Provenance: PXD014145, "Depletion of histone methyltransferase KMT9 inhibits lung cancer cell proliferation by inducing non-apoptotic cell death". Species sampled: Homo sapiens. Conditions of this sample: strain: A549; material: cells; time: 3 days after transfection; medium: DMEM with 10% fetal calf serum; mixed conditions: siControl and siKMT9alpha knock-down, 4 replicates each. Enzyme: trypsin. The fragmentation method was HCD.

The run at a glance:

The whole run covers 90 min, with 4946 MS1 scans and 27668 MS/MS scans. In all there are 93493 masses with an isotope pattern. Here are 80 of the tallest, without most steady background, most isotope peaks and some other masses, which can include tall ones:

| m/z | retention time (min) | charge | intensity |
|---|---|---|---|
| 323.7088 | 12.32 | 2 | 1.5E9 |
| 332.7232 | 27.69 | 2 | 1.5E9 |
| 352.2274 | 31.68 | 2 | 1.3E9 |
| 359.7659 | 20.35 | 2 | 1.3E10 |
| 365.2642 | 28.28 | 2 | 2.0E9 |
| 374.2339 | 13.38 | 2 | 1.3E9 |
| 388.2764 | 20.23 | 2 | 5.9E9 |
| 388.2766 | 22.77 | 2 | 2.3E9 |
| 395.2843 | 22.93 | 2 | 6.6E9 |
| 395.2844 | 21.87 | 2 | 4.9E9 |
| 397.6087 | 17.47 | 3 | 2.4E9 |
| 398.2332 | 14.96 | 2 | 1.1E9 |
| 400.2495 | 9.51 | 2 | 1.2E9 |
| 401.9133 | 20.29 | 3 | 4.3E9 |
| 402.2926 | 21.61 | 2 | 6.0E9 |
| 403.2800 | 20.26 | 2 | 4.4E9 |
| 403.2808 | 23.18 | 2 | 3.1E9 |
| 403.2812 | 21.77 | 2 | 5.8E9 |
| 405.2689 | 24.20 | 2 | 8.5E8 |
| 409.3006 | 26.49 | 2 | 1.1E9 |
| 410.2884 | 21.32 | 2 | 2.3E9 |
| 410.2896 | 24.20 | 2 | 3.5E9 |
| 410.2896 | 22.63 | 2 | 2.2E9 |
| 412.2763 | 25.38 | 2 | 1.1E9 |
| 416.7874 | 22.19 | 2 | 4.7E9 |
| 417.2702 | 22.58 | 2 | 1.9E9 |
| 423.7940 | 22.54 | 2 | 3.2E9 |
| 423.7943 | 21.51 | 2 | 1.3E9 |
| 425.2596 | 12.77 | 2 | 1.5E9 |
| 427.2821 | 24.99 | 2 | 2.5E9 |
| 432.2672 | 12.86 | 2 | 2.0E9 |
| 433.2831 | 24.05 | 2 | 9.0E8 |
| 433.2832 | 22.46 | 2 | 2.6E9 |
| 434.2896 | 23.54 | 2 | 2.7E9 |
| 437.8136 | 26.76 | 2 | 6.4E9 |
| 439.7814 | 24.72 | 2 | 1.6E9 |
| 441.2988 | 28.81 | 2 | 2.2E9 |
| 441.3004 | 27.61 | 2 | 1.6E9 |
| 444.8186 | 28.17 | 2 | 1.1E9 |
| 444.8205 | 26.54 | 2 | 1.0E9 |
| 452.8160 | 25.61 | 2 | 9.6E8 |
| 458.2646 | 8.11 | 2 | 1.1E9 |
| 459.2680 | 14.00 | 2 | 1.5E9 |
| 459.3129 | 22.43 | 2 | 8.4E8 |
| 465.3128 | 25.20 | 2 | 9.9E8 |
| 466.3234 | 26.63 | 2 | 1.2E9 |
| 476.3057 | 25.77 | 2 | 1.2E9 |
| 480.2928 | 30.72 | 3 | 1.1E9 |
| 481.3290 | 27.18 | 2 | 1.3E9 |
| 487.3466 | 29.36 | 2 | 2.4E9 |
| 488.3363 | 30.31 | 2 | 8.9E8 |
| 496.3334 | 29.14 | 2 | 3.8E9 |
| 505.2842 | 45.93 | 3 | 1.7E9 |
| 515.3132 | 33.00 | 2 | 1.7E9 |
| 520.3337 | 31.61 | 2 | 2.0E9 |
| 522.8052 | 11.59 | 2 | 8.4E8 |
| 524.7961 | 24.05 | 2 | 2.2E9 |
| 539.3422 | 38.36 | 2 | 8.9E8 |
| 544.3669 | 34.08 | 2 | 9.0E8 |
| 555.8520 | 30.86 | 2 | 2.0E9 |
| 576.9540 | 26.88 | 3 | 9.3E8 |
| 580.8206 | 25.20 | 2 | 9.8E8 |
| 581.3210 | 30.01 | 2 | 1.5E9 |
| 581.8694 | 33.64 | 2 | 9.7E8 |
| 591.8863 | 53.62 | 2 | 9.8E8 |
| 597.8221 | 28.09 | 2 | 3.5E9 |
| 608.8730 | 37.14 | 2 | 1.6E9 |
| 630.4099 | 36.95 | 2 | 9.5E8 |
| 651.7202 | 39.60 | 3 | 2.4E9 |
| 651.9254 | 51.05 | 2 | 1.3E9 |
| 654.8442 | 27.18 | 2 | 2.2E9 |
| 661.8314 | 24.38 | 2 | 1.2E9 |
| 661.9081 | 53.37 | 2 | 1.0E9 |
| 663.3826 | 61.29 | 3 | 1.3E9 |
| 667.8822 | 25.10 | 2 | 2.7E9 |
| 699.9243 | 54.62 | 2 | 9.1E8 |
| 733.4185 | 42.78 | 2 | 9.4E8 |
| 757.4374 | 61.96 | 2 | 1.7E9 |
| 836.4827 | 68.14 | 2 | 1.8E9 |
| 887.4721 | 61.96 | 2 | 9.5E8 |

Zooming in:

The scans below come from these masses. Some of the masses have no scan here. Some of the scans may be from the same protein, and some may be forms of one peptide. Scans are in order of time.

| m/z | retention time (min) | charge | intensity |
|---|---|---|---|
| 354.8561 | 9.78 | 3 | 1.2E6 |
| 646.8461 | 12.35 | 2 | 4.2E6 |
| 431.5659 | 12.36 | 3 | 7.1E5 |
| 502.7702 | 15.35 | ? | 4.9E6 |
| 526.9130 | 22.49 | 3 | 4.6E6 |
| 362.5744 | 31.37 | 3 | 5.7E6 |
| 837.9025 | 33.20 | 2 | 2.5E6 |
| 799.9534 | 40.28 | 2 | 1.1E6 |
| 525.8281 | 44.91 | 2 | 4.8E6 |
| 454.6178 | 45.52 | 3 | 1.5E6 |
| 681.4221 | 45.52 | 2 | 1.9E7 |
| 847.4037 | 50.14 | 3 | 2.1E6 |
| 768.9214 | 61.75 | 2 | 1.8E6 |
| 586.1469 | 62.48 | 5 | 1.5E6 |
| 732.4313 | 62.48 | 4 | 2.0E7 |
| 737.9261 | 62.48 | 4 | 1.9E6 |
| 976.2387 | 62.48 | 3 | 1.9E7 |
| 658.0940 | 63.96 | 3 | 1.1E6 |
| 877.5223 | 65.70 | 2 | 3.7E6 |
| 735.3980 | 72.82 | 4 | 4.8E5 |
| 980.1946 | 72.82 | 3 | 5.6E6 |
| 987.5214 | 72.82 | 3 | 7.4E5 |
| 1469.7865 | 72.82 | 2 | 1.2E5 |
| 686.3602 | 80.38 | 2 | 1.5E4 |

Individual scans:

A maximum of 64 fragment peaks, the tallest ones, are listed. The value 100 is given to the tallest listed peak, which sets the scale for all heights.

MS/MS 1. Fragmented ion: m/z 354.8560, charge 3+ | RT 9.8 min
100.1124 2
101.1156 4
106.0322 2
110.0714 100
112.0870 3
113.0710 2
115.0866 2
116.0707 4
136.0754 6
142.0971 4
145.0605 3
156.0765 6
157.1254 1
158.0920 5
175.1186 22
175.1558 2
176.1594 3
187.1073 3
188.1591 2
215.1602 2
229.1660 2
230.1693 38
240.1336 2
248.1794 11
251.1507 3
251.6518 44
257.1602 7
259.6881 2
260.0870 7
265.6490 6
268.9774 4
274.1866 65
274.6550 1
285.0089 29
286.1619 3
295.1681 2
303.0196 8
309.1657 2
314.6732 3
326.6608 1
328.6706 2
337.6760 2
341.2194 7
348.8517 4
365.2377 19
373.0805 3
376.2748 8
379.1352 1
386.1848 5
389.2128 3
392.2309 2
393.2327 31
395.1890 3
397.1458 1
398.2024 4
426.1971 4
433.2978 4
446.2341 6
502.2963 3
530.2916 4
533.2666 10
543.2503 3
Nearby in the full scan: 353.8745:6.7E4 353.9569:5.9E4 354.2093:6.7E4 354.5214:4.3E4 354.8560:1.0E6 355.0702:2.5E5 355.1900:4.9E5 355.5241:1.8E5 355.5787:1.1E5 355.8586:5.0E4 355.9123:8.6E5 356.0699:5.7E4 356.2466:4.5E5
Best hit: (+229.16)-YHSGDVR - 0.99
From: Prostaglandin F2 receptor negative regulator (PTGFRN, Q9P2B2)
Peak annotations:
  175.1186 y1
  274.1866 y2
  389.2128 y3
  446.2341 y4
  533.2666 y5
  393.2327 b1
  530.2916 b2
  265.6490 b2++
  309.1657 b3++
  337.6760 b4++
  395.1890 b5++
  158.0920 y1-NH3
  257.1602 y2-NH3
  326.6608 y6-H2O++
  328.6706 b4-H2O++
  386.1848 b5-H2O++
  365.2377 a1
  502.2963 a2
  348.8517 precursor-H2O+++
  145.0605 internal SG
  260.0870 internal SGD
  397.1458 internal HSGD
  110.0714 imm(H)
  112.0870 imm(R-NH3)
  136.0754 imm(Y)
  230.1693 intact tag

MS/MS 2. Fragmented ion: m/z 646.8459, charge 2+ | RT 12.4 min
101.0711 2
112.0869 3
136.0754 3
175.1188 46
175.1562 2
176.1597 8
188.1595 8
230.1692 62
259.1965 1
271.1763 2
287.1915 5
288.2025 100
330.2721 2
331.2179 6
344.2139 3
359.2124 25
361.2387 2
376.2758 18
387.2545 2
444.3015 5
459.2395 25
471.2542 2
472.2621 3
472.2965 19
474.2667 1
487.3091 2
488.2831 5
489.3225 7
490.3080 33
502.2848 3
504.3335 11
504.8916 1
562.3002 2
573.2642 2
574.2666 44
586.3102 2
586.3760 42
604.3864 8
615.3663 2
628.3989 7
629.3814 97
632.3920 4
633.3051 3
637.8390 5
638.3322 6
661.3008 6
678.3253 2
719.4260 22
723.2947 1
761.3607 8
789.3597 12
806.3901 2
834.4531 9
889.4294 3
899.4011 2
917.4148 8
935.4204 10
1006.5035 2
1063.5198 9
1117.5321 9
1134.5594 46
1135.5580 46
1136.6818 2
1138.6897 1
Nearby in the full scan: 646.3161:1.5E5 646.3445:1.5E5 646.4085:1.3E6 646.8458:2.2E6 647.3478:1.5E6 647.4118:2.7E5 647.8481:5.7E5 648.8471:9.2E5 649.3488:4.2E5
Best hit: (+229.16)-GGDDSQQK(+229.16) - 0.99
From: Pre-mRNA-splicing factor ISY1 homolog (ISY1, Q9ULR0)
Peak annotations:
  376.2758 y1
  504.3335 y2
  632.3920 y3
  719.4260 y4
  834.4531 y5
  1006.5035 y7
  287.1915 b1
  344.2139 b2
  459.2395 b3
  574.2666 b4
  661.3008 b5
  789.3597 b6
  917.4148 b7
  487.3091 y2-NH3
  615.3663 y3-NH3
  899.4011 b7-H2O
  259.1965 a1
  633.3051 a5
  761.3607 a6
  637.8390 precursor-H2O++
  638.3322 precursor-NH3++
  101.0711 imm(Q)
  230.1692 intact tag

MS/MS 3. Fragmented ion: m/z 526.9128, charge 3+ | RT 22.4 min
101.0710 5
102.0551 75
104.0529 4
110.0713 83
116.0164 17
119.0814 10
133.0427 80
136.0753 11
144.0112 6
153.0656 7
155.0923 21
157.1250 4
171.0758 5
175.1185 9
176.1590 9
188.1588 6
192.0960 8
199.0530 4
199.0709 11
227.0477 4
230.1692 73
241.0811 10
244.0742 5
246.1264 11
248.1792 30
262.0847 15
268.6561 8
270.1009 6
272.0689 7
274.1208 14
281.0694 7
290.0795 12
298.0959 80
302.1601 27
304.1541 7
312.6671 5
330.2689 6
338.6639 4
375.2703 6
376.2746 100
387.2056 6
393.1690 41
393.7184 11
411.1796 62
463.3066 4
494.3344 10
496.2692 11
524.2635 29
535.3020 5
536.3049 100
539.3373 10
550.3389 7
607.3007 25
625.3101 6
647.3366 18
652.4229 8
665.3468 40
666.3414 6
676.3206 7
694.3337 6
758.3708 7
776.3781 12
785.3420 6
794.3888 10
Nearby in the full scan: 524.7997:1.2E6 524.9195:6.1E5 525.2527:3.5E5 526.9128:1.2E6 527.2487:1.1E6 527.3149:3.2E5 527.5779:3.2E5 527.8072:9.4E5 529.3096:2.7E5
Best hit: HC(+57.02)LLTC(+57.02)EEC(+57.02)K(+229.16) - 0.99
From: OCIA domain-containing protein 2 (OCIAD2, Q56VL3)
Peak annotations:
  376.2746 y1
  536.3049 y2
  268.6561 y2++
  665.3468 y3
  794.3888 y4
  298.0959 b2
  411.1796 b3
  524.2635 b4
  625.3101 b5
  785.3420 b6
  647.3366 y3-H2O
  776.3781 y4-H2O
  607.3007 b5-H2O
  304.1541 b5-H2O++
  270.1009 a2
  496.2692 a4
  244.0742 internal TC(+57.02)-H2O
  246.1264 internal C(+57.02)L-CO
  262.0847 internal TC(+57.02)
  272.0689 internal C(+57.02)E-H2O
  274.1208 internal C(+57.02)L
  290.0795 internal C(+57.02)E
  387.2056 internal C(+57.02)LL
  102.0551 imm(E)
  110.0713 imm(H)
  133.0427 imm(C(cam))
  230.1692 intact tag

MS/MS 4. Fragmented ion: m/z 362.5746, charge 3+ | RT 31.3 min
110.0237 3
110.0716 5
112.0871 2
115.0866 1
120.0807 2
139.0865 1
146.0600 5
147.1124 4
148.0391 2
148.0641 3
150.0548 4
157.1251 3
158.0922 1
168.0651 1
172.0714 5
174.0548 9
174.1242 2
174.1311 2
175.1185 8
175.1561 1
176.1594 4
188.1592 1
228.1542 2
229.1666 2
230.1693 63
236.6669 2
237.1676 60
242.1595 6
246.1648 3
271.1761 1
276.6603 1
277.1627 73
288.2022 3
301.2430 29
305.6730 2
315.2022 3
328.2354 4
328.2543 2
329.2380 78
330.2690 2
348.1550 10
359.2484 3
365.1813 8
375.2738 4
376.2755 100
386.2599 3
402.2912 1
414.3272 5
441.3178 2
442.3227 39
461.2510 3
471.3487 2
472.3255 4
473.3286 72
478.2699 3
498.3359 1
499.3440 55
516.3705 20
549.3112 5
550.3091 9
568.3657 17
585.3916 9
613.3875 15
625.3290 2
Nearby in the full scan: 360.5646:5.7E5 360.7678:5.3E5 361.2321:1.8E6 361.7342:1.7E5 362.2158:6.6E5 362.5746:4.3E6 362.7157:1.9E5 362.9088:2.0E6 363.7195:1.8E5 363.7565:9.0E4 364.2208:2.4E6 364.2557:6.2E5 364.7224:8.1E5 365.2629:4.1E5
Best hit: (+229.16)-VGGLGPK(+229.16) - 0.70
From: Gamma-tubulin complex component 6 (TUBGCP6, Q96RT7), if the peptide is right
Peak annotations:
  376.2755 y1
  473.3286 y2
  237.1676 y2++
  329.2380 b1
  386.2599 b2
  613.3875 b5
  359.2484 y1-NH3
  301.2430 a1
  585.3916 a5
  230.1693 intact tag

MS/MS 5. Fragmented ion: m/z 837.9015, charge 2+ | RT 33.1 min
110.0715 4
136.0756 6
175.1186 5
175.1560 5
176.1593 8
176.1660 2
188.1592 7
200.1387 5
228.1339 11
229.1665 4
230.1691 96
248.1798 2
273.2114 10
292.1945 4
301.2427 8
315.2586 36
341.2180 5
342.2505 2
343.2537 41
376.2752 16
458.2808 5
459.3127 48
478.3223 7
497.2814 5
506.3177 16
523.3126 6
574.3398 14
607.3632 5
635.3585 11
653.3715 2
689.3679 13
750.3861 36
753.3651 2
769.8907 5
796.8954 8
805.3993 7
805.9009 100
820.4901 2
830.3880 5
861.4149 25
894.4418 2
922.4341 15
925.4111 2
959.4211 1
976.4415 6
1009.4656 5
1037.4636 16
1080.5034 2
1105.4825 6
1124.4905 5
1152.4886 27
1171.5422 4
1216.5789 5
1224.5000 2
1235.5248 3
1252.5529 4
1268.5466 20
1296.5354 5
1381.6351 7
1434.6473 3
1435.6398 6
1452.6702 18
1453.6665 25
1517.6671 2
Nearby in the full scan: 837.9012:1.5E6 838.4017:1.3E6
Best hit: (+229.16)-IYEDGDDDM(+15.99)K(+229.16) - 0.99
From: Calcyclin-binding protein (CACYBP, Q9HB71)
Peak annotations:
  376.2752 y1
  523.3126 y2
  753.3651 y4
  925.4111 y6
  343.2537 b1
  506.3177 b2
  635.3585 b3
  750.3861 b4
  922.4341 b6
  1037.4636 b7
  1152.4886 b8
  459.3127 y2-CH4SO
  574.3398 y3-CH4SO
  689.3679 y4-CH4SO
  861.4149 y6-CH4SO
  976.4415 y7-CH4SO
  1105.4825 y8-CH4SO
  1268.5466 y9-CH4SO
  1235.5248 b9-CH4SO
  315.2586 a1
  478.3223 a2
  607.3632 a3
  894.4418 a6
  1009.4656 a7
  1124.4905 a8
  805.9009 precursor-CH4SO++
  136.0756 imm(Y)
  230.1691 intact tag

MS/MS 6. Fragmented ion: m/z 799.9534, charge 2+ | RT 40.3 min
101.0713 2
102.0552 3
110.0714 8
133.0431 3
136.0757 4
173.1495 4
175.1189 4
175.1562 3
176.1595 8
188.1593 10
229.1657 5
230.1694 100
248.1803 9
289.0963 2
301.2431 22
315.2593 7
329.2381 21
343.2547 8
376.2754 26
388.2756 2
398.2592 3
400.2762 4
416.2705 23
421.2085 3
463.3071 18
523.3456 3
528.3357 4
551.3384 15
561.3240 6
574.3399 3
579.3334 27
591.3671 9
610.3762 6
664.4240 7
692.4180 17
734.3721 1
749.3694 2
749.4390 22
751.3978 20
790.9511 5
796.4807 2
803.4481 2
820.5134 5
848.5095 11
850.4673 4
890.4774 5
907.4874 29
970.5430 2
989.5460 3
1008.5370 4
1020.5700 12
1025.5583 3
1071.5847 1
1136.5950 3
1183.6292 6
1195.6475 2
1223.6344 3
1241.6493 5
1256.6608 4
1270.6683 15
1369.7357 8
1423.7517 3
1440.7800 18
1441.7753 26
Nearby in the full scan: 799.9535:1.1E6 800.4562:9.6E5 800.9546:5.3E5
Best hit: (+229.16)-VSYIGVC(+57.02)QSK(+229.16) - 0.99
From: OCIA domain-containing protein 2 (OCIAD2, Q56VL3)
Peak annotations:
  376.2754 y1
  463.3071 y2
  591.3671 y3
  751.3978 y4
  850.4673 y5
  907.4874 y6
  1020.5700 y7
  1183.6292 y8
  1270.6683 y9
  329.2381 b1
  416.2705 b2
  579.3334 b3
  692.4180 b4
  749.4390 b5
  848.5095 b6
  1008.5370 b7
  1136.5950 b8
  1223.6344 b9
  574.3399 y3-NH3
  734.3721 y4-NH3
  398.2592 b2-H2O
  561.3240 b3-H2O
  301.2431 a1
  388.2756 a2
  551.3384 a3
  664.4240 a4
  820.5134 a6
  790.9511 precursor-H2O++
  289.0963 internal C(+57.02)Q
  421.2085 internal SYIG
  101.0713 imm(Q)
  133.0431 imm(C(cam))
  136.0757 imm(Y)
  230.1694 intact tag

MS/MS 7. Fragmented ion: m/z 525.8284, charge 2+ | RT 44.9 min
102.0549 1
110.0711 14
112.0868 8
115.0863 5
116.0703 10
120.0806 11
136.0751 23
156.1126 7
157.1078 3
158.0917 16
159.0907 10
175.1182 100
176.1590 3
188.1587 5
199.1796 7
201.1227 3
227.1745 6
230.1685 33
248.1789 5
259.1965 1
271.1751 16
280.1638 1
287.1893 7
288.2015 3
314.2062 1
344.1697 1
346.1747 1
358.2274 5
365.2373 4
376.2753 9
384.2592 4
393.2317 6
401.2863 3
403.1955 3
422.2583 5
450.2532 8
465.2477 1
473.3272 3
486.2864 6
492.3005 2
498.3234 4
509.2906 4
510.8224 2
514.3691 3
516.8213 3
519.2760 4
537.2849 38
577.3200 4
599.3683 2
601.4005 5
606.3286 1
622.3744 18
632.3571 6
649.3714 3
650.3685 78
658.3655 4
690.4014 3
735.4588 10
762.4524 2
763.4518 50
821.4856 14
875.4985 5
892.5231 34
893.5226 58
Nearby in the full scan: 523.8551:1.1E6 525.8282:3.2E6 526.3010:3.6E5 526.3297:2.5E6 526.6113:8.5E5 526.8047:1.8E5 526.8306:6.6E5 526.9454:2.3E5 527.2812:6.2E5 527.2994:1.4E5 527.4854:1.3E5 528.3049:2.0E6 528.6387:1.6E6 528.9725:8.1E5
Best hit: (+229.16)-GYSLLIR - 0.99
From: Mitochondrial ribonuclease P catalytic subunit (PRORP, O15091)
Peak annotations:
  175.1182 y1
  288.2015 y2
  401.2863 y3
  514.3691 y4
  601.4005 y5
  287.1893 b1
  450.2532 b2
  537.2849 b3
  650.3685 b4
  763.4518 b5
  157.1078 y1-H2O
  158.0917 y1-NH3
  271.1751 y2-NH3
  384.2592 y3-NH3
  519.2760 b3-H2O
  632.3571 b4-H2O
  259.1965 a1
  422.2583 a2
  509.2906 a3
  622.3744 a4
  735.4588 a5
  516.8213 precursor-H2O++
  199.1796 internal LL-CO
  201.1227 internal SL
  227.1745 internal LL
  314.2062 internal SLL
  112.0868 imm(R-NH3)
  136.0751 imm(Y)
  230.1685 intact tag

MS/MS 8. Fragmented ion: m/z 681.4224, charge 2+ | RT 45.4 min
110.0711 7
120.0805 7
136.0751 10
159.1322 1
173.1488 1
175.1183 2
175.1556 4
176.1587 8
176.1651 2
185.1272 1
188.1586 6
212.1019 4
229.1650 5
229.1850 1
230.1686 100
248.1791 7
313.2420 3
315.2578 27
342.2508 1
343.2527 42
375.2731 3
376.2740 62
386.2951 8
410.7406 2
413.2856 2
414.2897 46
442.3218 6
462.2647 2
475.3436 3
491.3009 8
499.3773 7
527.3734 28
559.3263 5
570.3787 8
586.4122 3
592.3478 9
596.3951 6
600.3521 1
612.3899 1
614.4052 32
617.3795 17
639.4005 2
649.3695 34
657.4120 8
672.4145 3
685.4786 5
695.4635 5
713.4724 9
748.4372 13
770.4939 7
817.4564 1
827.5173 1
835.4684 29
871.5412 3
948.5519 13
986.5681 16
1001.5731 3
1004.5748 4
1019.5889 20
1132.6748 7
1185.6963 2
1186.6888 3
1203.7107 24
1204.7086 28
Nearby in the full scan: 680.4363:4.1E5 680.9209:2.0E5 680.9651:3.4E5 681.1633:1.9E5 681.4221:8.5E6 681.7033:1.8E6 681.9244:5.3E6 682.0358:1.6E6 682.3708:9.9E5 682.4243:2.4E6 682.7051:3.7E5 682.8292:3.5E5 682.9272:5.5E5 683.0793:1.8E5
Best hit: (+229.16)-LALSVGTDK(+229.16) - 0.99
From: p21-activated protein kinase-interacting protein 1 (PAK1IP1, Q9NWT1)
Peak annotations:
  376.2740 y1
  491.3009 y2
  592.3478 y3
  649.3695 y4
  748.4372 y5
  835.4684 y6
  948.5519 y7
  1019.5889 y8
  343.2527 b1
  414.2897 b2
  527.3734 b3
  614.4052 b4
  713.4724 b5
  770.4939 b6
  871.5412 b7
  986.5681 b8
  817.4564 y6-H2O
  1001.5731 y8-H2O
  596.3951 b4-H2O
  695.4635 b5-H2O
  315.2578 a1
  386.2951 a2
  499.3773 a3
  586.4122 a4
  685.4786 a5
  672.4145 precursor-H2O++
  185.1272 internal AL
  230.1686 intact tag

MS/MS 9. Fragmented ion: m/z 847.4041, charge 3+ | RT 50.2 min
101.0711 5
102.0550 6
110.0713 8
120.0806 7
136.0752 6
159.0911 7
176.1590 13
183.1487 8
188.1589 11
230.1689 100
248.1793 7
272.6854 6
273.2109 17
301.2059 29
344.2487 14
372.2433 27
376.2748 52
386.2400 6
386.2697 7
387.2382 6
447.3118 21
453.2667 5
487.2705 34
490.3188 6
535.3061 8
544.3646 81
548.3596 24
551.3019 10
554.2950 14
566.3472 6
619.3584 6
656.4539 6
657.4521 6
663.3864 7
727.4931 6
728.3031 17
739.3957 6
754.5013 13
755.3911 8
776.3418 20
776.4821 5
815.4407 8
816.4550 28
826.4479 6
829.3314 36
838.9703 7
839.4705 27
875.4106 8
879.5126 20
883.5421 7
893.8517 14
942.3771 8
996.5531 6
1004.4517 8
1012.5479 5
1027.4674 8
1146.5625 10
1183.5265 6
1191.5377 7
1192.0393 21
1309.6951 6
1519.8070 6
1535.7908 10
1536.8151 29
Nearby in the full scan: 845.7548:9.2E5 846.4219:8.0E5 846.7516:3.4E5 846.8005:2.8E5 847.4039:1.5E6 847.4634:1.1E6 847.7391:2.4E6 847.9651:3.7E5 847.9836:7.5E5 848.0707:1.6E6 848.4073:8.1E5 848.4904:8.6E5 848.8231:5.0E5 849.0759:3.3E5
Best hit: (+229.16)-AADC(+57.02)EVEQWDSDEPIPAK(+229.16) + a sodium ion in place of a proton (+21.982 Da) (site open) - 0.90
From: Glyoxylate reductase/hydroxypyruvate reductase (GRHPR, Q9UBQ7)
Peak annotations:
  376.2748 y1
  447.3118 y2
  544.3646 y3
  272.6854 y3++
  657.4521 y4
  754.5013 y5
  883.5421 y6
  1027.4674 y15++
  301.2059 b1
  372.2433 b2
  487.2705 b3
  776.3418 b5
  875.4106 b6
  1004.4517 b7
  273.2109 a1
  344.2487 a2
  101.0711 imm(Q)
  102.0550 imm(E)
  159.0911 imm(W)
  230.1689 intact tag

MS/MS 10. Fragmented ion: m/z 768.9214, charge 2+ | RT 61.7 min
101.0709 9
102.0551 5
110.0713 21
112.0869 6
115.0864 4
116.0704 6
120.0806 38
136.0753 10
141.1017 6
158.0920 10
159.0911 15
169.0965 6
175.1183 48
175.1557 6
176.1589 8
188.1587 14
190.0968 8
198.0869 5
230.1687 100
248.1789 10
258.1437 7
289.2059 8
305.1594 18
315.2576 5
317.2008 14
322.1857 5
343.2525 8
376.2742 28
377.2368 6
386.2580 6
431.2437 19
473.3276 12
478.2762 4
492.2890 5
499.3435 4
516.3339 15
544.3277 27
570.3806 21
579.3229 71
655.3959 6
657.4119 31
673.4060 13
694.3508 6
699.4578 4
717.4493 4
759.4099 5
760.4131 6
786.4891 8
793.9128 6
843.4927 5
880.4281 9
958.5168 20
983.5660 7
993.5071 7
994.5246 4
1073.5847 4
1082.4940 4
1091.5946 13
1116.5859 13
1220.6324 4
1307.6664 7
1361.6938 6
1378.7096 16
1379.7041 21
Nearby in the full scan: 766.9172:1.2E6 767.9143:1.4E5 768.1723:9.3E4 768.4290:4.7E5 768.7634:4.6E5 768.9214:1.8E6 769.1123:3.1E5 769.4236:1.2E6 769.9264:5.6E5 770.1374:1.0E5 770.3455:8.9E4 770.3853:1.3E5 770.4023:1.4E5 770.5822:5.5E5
Best hit: (+229.16)-SNLLWDTGVFR - 0.99
From: DNA dC->dU-editing enzyme APOBEC-3D (APOBEC3D, Q96AK3) (or a close relative)
Peak annotations:
  175.1183 y1
  322.1857 y2
  478.2762 y4
  579.3229 y5
  694.3508 y6
  880.4281 y7
  993.5071 y8
  1220.6324 y10
  317.2008 b1
  431.2437 b2
  544.3277 b3
  657.4119 b4
  843.4927 b5
  958.5168 b6
  1116.5859 b8
  158.0920 y1-NH3
  305.1594 y2-NH3
  289.2059 a1
  516.3339 a3
  760.4131 precursor-NH3++
  258.1437 internal TGV
  112.0869 imm(R-NH3)
  120.0806 imm(F)
  159.0911 imm(W)
  230.1687 intact tag

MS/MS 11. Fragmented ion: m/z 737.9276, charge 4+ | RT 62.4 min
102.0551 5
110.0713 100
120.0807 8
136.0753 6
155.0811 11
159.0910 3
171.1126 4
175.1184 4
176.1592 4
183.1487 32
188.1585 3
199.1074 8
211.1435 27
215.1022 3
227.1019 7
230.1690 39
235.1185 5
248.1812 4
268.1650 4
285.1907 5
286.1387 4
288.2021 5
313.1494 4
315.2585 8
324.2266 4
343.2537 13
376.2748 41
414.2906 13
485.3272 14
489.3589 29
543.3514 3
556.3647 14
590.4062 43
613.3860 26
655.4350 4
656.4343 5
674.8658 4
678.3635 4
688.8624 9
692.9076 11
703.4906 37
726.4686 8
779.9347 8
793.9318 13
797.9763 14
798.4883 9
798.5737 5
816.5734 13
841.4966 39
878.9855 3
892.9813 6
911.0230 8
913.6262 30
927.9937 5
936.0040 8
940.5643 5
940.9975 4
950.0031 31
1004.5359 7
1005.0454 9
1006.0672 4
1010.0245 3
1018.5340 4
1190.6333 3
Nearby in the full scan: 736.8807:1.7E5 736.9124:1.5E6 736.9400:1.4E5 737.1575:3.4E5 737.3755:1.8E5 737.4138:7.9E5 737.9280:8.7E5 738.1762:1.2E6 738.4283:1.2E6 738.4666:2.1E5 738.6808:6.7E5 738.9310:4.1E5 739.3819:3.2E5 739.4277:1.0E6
Best hit: unknown

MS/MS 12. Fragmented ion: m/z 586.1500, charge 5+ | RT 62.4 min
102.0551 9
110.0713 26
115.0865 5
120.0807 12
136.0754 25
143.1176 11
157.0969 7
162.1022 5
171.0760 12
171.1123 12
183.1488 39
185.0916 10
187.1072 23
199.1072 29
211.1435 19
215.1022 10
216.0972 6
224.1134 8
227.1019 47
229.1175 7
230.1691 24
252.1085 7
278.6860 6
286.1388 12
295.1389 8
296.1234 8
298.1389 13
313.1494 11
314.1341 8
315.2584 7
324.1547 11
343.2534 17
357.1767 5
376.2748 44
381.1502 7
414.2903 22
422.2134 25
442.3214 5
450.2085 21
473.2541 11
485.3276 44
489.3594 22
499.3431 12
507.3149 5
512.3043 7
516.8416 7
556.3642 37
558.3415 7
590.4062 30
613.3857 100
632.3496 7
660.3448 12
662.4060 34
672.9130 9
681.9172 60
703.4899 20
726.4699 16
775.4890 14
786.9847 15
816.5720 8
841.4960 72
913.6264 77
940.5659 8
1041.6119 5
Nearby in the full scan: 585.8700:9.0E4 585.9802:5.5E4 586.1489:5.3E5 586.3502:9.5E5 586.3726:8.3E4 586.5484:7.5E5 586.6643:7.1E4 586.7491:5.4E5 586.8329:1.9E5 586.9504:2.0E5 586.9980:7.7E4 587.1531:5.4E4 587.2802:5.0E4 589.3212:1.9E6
Best hit: (+229.16)-IAAAGLDVTSPEPLPTNHPLLTLK(+229.16) - 0.90
From: Glyoxylate reductase/hydroxypyruvate reductase (GRHPR, Q9UBQ7)
Peak annotations:
  376.2748 y1
  489.3594 y2
  590.4062 y3
  703.4899 y4
  816.5720 y5
  913.6264 y6
  681.9172 y10++
  786.9847 y12++
  343.2534 b1
  414.2903 b2
  485.3276 b3
  556.3642 b4
  613.3857 b5
  726.4699 b6
  841.4960 b7
  940.5659 b8
  1041.6119 b9
  516.8416 y7-H2O++
  672.9130 y10-H2O++
  315.2584 a1
  143.1176 internal GL-CO
  157.0969 internal SP-CO
  171.1123 internal GL
  183.1488 internal PL-CO
  185.0916 internal SP
  187.1072 internal DV-CO
  199.1072 internal PT
  211.1435 internal PL
  215.1022 internal DV
  216.0972 internal TN
  224.1134 internal NH-CO
  227.1019 internal PE
  229.1175 internal LD
  252.1085 internal NH
  286.1388 internal GLD
  295.1389 internal PTN-H2O
  296.1234 internal SPE-H2O
  313.1494 internal PTN
  314.1341 internal SPE
  324.1547 internal PEP
  357.1767 internal AGLD
  450.2085 internal PTNH
  660.3448 internal PLPTNH
  102.0551 imm(E)
  110.0713 imm(H)
  230.1691 intact tag

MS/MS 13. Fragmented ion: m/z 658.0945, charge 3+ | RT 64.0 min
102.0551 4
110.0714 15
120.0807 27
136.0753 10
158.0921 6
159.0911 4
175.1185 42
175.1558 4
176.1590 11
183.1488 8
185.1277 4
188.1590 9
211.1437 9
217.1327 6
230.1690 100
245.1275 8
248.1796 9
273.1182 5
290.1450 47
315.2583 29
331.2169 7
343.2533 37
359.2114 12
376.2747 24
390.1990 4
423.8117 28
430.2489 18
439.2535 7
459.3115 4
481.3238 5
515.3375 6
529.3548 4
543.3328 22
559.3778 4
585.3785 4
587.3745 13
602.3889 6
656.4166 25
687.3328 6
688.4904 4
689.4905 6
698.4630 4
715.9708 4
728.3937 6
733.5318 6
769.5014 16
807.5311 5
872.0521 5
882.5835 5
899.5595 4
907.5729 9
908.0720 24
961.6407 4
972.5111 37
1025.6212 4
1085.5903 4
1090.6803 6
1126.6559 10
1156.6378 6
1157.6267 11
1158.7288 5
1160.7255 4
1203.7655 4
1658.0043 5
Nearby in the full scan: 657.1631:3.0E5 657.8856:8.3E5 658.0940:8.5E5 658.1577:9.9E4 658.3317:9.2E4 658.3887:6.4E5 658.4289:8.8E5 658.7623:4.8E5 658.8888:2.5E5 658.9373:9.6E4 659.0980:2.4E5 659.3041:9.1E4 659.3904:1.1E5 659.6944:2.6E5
Best hit: (+229.16)-EALLLLEDIK(+229.16)K(+229.16) - 0.99
From: Mitochondrial ribonuclease P catalytic subunit (PRORP, O15091)
Peak annotations:
  376.2747 y1
  733.5318 y2
  423.8117 y3++
  961.6407 y4
  481.3238 y4++
  1090.6803 y5
  1203.7655 y6
  602.3889 y6++
  807.5311 y10++
  359.2114 b1
  430.2489 b2
  543.3328 b3
  656.4166 b4
  769.5014 b5
  882.5835 b6
  1126.6559 b8
  331.2169 a1
  515.3375 a3
  102.0551 imm(E)
  230.1690 intact tag
Probable co-eluting peptide: (+229.16)-LPFPIIDDR [z=2] - y1 175.1185, y2 290.1450, b3 587.3745, y6 728.3937, y8 972.5111, b7 1025.6212

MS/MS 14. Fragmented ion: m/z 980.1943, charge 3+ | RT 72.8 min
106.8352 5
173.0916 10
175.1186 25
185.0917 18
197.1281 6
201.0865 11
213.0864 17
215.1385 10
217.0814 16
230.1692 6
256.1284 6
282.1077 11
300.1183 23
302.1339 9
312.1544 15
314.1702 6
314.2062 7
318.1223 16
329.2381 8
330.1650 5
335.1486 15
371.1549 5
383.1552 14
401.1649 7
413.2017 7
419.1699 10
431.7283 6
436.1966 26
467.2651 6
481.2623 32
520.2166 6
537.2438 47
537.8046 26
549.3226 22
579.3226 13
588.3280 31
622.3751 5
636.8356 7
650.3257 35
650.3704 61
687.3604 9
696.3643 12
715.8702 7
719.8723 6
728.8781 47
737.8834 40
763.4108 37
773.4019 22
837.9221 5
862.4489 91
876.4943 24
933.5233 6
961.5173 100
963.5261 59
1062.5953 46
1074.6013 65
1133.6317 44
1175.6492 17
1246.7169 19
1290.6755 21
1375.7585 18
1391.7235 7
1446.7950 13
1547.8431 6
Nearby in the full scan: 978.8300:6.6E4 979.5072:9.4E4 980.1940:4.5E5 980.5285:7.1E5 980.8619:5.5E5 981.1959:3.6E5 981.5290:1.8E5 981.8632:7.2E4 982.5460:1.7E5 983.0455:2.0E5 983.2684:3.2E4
Best hit: (+229.16)-VGYTPDVLTDTTAELAVSLLLTTC(+57.02)R - 0.99
From: Glyoxylate reductase/hydroxypyruvate reductase (GRHPR, Q9UBQ7)
Peak annotations:
  175.1186 y1
  335.1486 y2
  436.1966 y3
  537.2438 y4
  650.3257 y5
  763.4108 y6
  876.4943 y7
  963.5261 y8
  1062.5953 y9
  1133.6317 y10
  1246.7169 y11
  1375.7585 y12
  1446.7950 y13
  1547.8431 y14
  329.2381 b1
  549.3226 b3
  650.3704 b4
  862.4489 b6
  961.5173 b7
  1074.6013 b8
  1175.6492 b9
  1290.6755 b10
  1391.7235 b11
  318.1223 y2-NH3
  419.1699 y3-NH3
  520.2166 y4-NH3
  622.3751 a4
  933.5233 a7
  173.0916 internal TA
  185.0917 internal PD-CO
  197.1281 internal LT-H2O
  201.0865 internal AE
  213.0864 internal PD
  215.1385 internal LT
  217.0814 internal TD
  302.1339 internal TAE
  312.1544 internal PDV
  314.1702 internal AEL
  314.2062 internal VLT
  330.1650 internal LTD
  413.2017 internal TPDV
  230.1692 intact tag

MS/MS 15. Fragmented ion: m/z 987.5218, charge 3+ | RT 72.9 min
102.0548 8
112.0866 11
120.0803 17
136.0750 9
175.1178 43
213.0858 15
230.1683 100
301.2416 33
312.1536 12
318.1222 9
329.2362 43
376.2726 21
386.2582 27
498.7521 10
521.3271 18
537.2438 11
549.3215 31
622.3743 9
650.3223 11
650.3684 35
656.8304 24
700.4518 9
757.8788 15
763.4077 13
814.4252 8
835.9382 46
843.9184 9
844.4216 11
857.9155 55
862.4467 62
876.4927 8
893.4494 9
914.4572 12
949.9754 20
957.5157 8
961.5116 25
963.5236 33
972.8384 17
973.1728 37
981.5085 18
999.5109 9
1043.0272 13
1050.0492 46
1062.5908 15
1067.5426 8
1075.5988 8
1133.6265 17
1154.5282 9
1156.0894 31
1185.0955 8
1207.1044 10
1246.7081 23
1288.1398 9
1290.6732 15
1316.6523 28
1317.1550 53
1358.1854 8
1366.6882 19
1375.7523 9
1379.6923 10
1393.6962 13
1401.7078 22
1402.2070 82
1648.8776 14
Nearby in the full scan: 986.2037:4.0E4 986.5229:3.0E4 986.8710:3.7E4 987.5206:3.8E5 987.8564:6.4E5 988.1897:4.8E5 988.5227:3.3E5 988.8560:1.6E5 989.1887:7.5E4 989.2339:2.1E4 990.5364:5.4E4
Compared with scan 14, this peptide measures about 21.98 Da heavier. The peaks in common include scan 14's y5, y6, y7, y8, y9, y10, y11 and y12.
Best hit: (+229.16)-VGYTPDVLTDTTAELAVSLLLTTC(+57.02)R plus a sodium ion in place of a proton (+21.982 Da), site not determined - 0.90
From: Glyoxylate reductase/hydroxypyruvate reductase (GRHPR, Q9UBQ7)
Peak annotations:
  175.1178 y1
  537.2438 y4
  650.3223 y5
  763.4077 y6
  876.4927 y7
  963.5236 y8
  1062.5908 y9
  1133.6265 y10
  1246.7081 y11
  1375.7523 y12
  1648.8776 y15
  893.4494 y16++
  1050.0492 y19++
  1156.0894 y21++
  1288.1398 y23++
  1316.6523 y24++
  329.2362 b1
  386.2582 b2
  549.3215 b3
  650.3684 b4
  862.4467 b6
  961.5116 b7
  318.1222 y2-NH3
  301.2416 a1
  521.3271 a3
  622.3743 a4
  981.5085 precursor-H2O+++
  213.0858 internal PD
  312.1536 internal PDV
  102.0548 imm(E)
  112.0866 imm(R-NH3)
  136.0750 imm(Y)
  230.1683 intact tag
  1317.1550 y24++ isotope

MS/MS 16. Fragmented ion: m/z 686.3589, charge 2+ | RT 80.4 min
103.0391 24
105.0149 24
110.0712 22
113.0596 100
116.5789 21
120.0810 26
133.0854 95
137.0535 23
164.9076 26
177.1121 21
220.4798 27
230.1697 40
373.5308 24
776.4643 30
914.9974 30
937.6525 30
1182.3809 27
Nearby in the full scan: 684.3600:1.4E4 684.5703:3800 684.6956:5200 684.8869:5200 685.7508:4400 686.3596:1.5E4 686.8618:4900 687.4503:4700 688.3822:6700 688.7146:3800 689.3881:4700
Best hit: no peptide assigned

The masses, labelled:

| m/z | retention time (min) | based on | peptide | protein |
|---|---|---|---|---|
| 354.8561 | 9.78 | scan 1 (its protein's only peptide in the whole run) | (+229.16)-YHSGDVR | PTGFRN (rests on one peptide) |
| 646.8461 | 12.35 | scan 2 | (+229.16)-GGDDSQQK(+229.16) | ISY1 |
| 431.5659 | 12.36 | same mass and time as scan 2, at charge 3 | (+229.16)-GGDDSQQK(+229.16) | ISY1 |
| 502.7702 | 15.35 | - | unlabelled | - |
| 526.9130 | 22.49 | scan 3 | HC(+57.02)LLTC(+57.02)EEC(+57.02)K(+229.16) | OCIAD2 |
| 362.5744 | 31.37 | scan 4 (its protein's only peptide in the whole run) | (+229.16)-VGGLGPK(+229.16) (uncertain) | TUBGCP6, if the peptide is right (rests on one peptide) |
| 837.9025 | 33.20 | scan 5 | (+229.16)-IYEDGDDDM(+15.99)K(+229.16) | CACYBP |
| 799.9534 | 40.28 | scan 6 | (+229.16)-VSYIGVC(+57.02)QSK(+229.16) | OCIAD2 |
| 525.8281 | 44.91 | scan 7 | (+229.16)-GYSLLIR | PRORP |
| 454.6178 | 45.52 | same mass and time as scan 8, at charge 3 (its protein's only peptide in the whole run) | (+229.16)-LALSVGTDK(+229.16) | PAK1IP1 (rests on one peptide) |
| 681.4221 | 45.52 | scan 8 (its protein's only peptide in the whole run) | (+229.16)-LALSVGTDK(+229.16) | PAK1IP1 (rests on one peptide) |
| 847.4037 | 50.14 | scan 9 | (+229.16)-AADC(+57.02)EVEQWDSDEPIPAK(+229.16) and a sodium ion in place of a proton (+21.982 Da), position not fixed by the fragments | GRHPR |
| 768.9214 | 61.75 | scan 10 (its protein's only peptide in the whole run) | (+229.16)-SNLLWDTGVFR | APOBEC3D (or a close relative) (rests on one peptide) |
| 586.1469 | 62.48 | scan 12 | (+229.16)-IAAAGLDVTSPEPLPTNHPLLTLK(+229.16) | GRHPR |
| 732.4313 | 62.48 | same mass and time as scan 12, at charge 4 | (+229.16)-IAAAGLDVTSPEPLPTNHPLLTLK(+229.16) | GRHPR |
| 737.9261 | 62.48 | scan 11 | unlabelled | - |
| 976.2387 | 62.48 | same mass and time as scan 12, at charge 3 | (+229.16)-IAAAGLDVTSPEPLPTNHPLLTLK(+229.16) | GRHPR |
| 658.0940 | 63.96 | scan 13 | (+229.16)-EALLLLEDIK(+229.16)K(+229.16) | PRORP |
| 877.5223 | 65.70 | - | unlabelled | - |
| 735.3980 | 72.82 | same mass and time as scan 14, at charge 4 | (+229.16)-VGYTPDVLTDTTAELAVSLLLTTC(+57.02)R | GRHPR |
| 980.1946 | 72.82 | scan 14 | (+229.16)-VGYTPDVLTDTTAELAVSLLLTTC(+57.02)R | GRHPR |
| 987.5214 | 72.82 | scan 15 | (+229.16)-VGYTPDVLTDTTAELAVSLLLTTC(+57.02)R and a sodium ion in place of a proton (+21.982 Da), position not fixed by the fragments | GRHPR |
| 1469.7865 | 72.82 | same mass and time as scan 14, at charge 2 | (+229.16)-VGYTPDVLTDTTAELAVSLLLTTC(+57.02)R | GRHPR |
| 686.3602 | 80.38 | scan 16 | unlabelled | - |

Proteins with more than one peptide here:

- Scans 3 and 6: 2 peptides of OCIA domain-containing protein 2 (OCIAD2, Q56VL3). These scans cover residues 100-109 and 129-138 of its 154 residues.
- Scans 7 and 13: 2 peptides of Mitochondrial ribonuclease P catalytic subunit (PRORP, O15091). These scans cover residues 212-218 and 228-238 of its 583 residues.
- Scans 9, 12, 14 and 15: 3 peptides of Glyoxylate reductase/hydroxypyruvate reductase (GRHPR, Q9UBQ7). These scans cover residues 26-43, 100-124 and 263-286 of its 328 residues.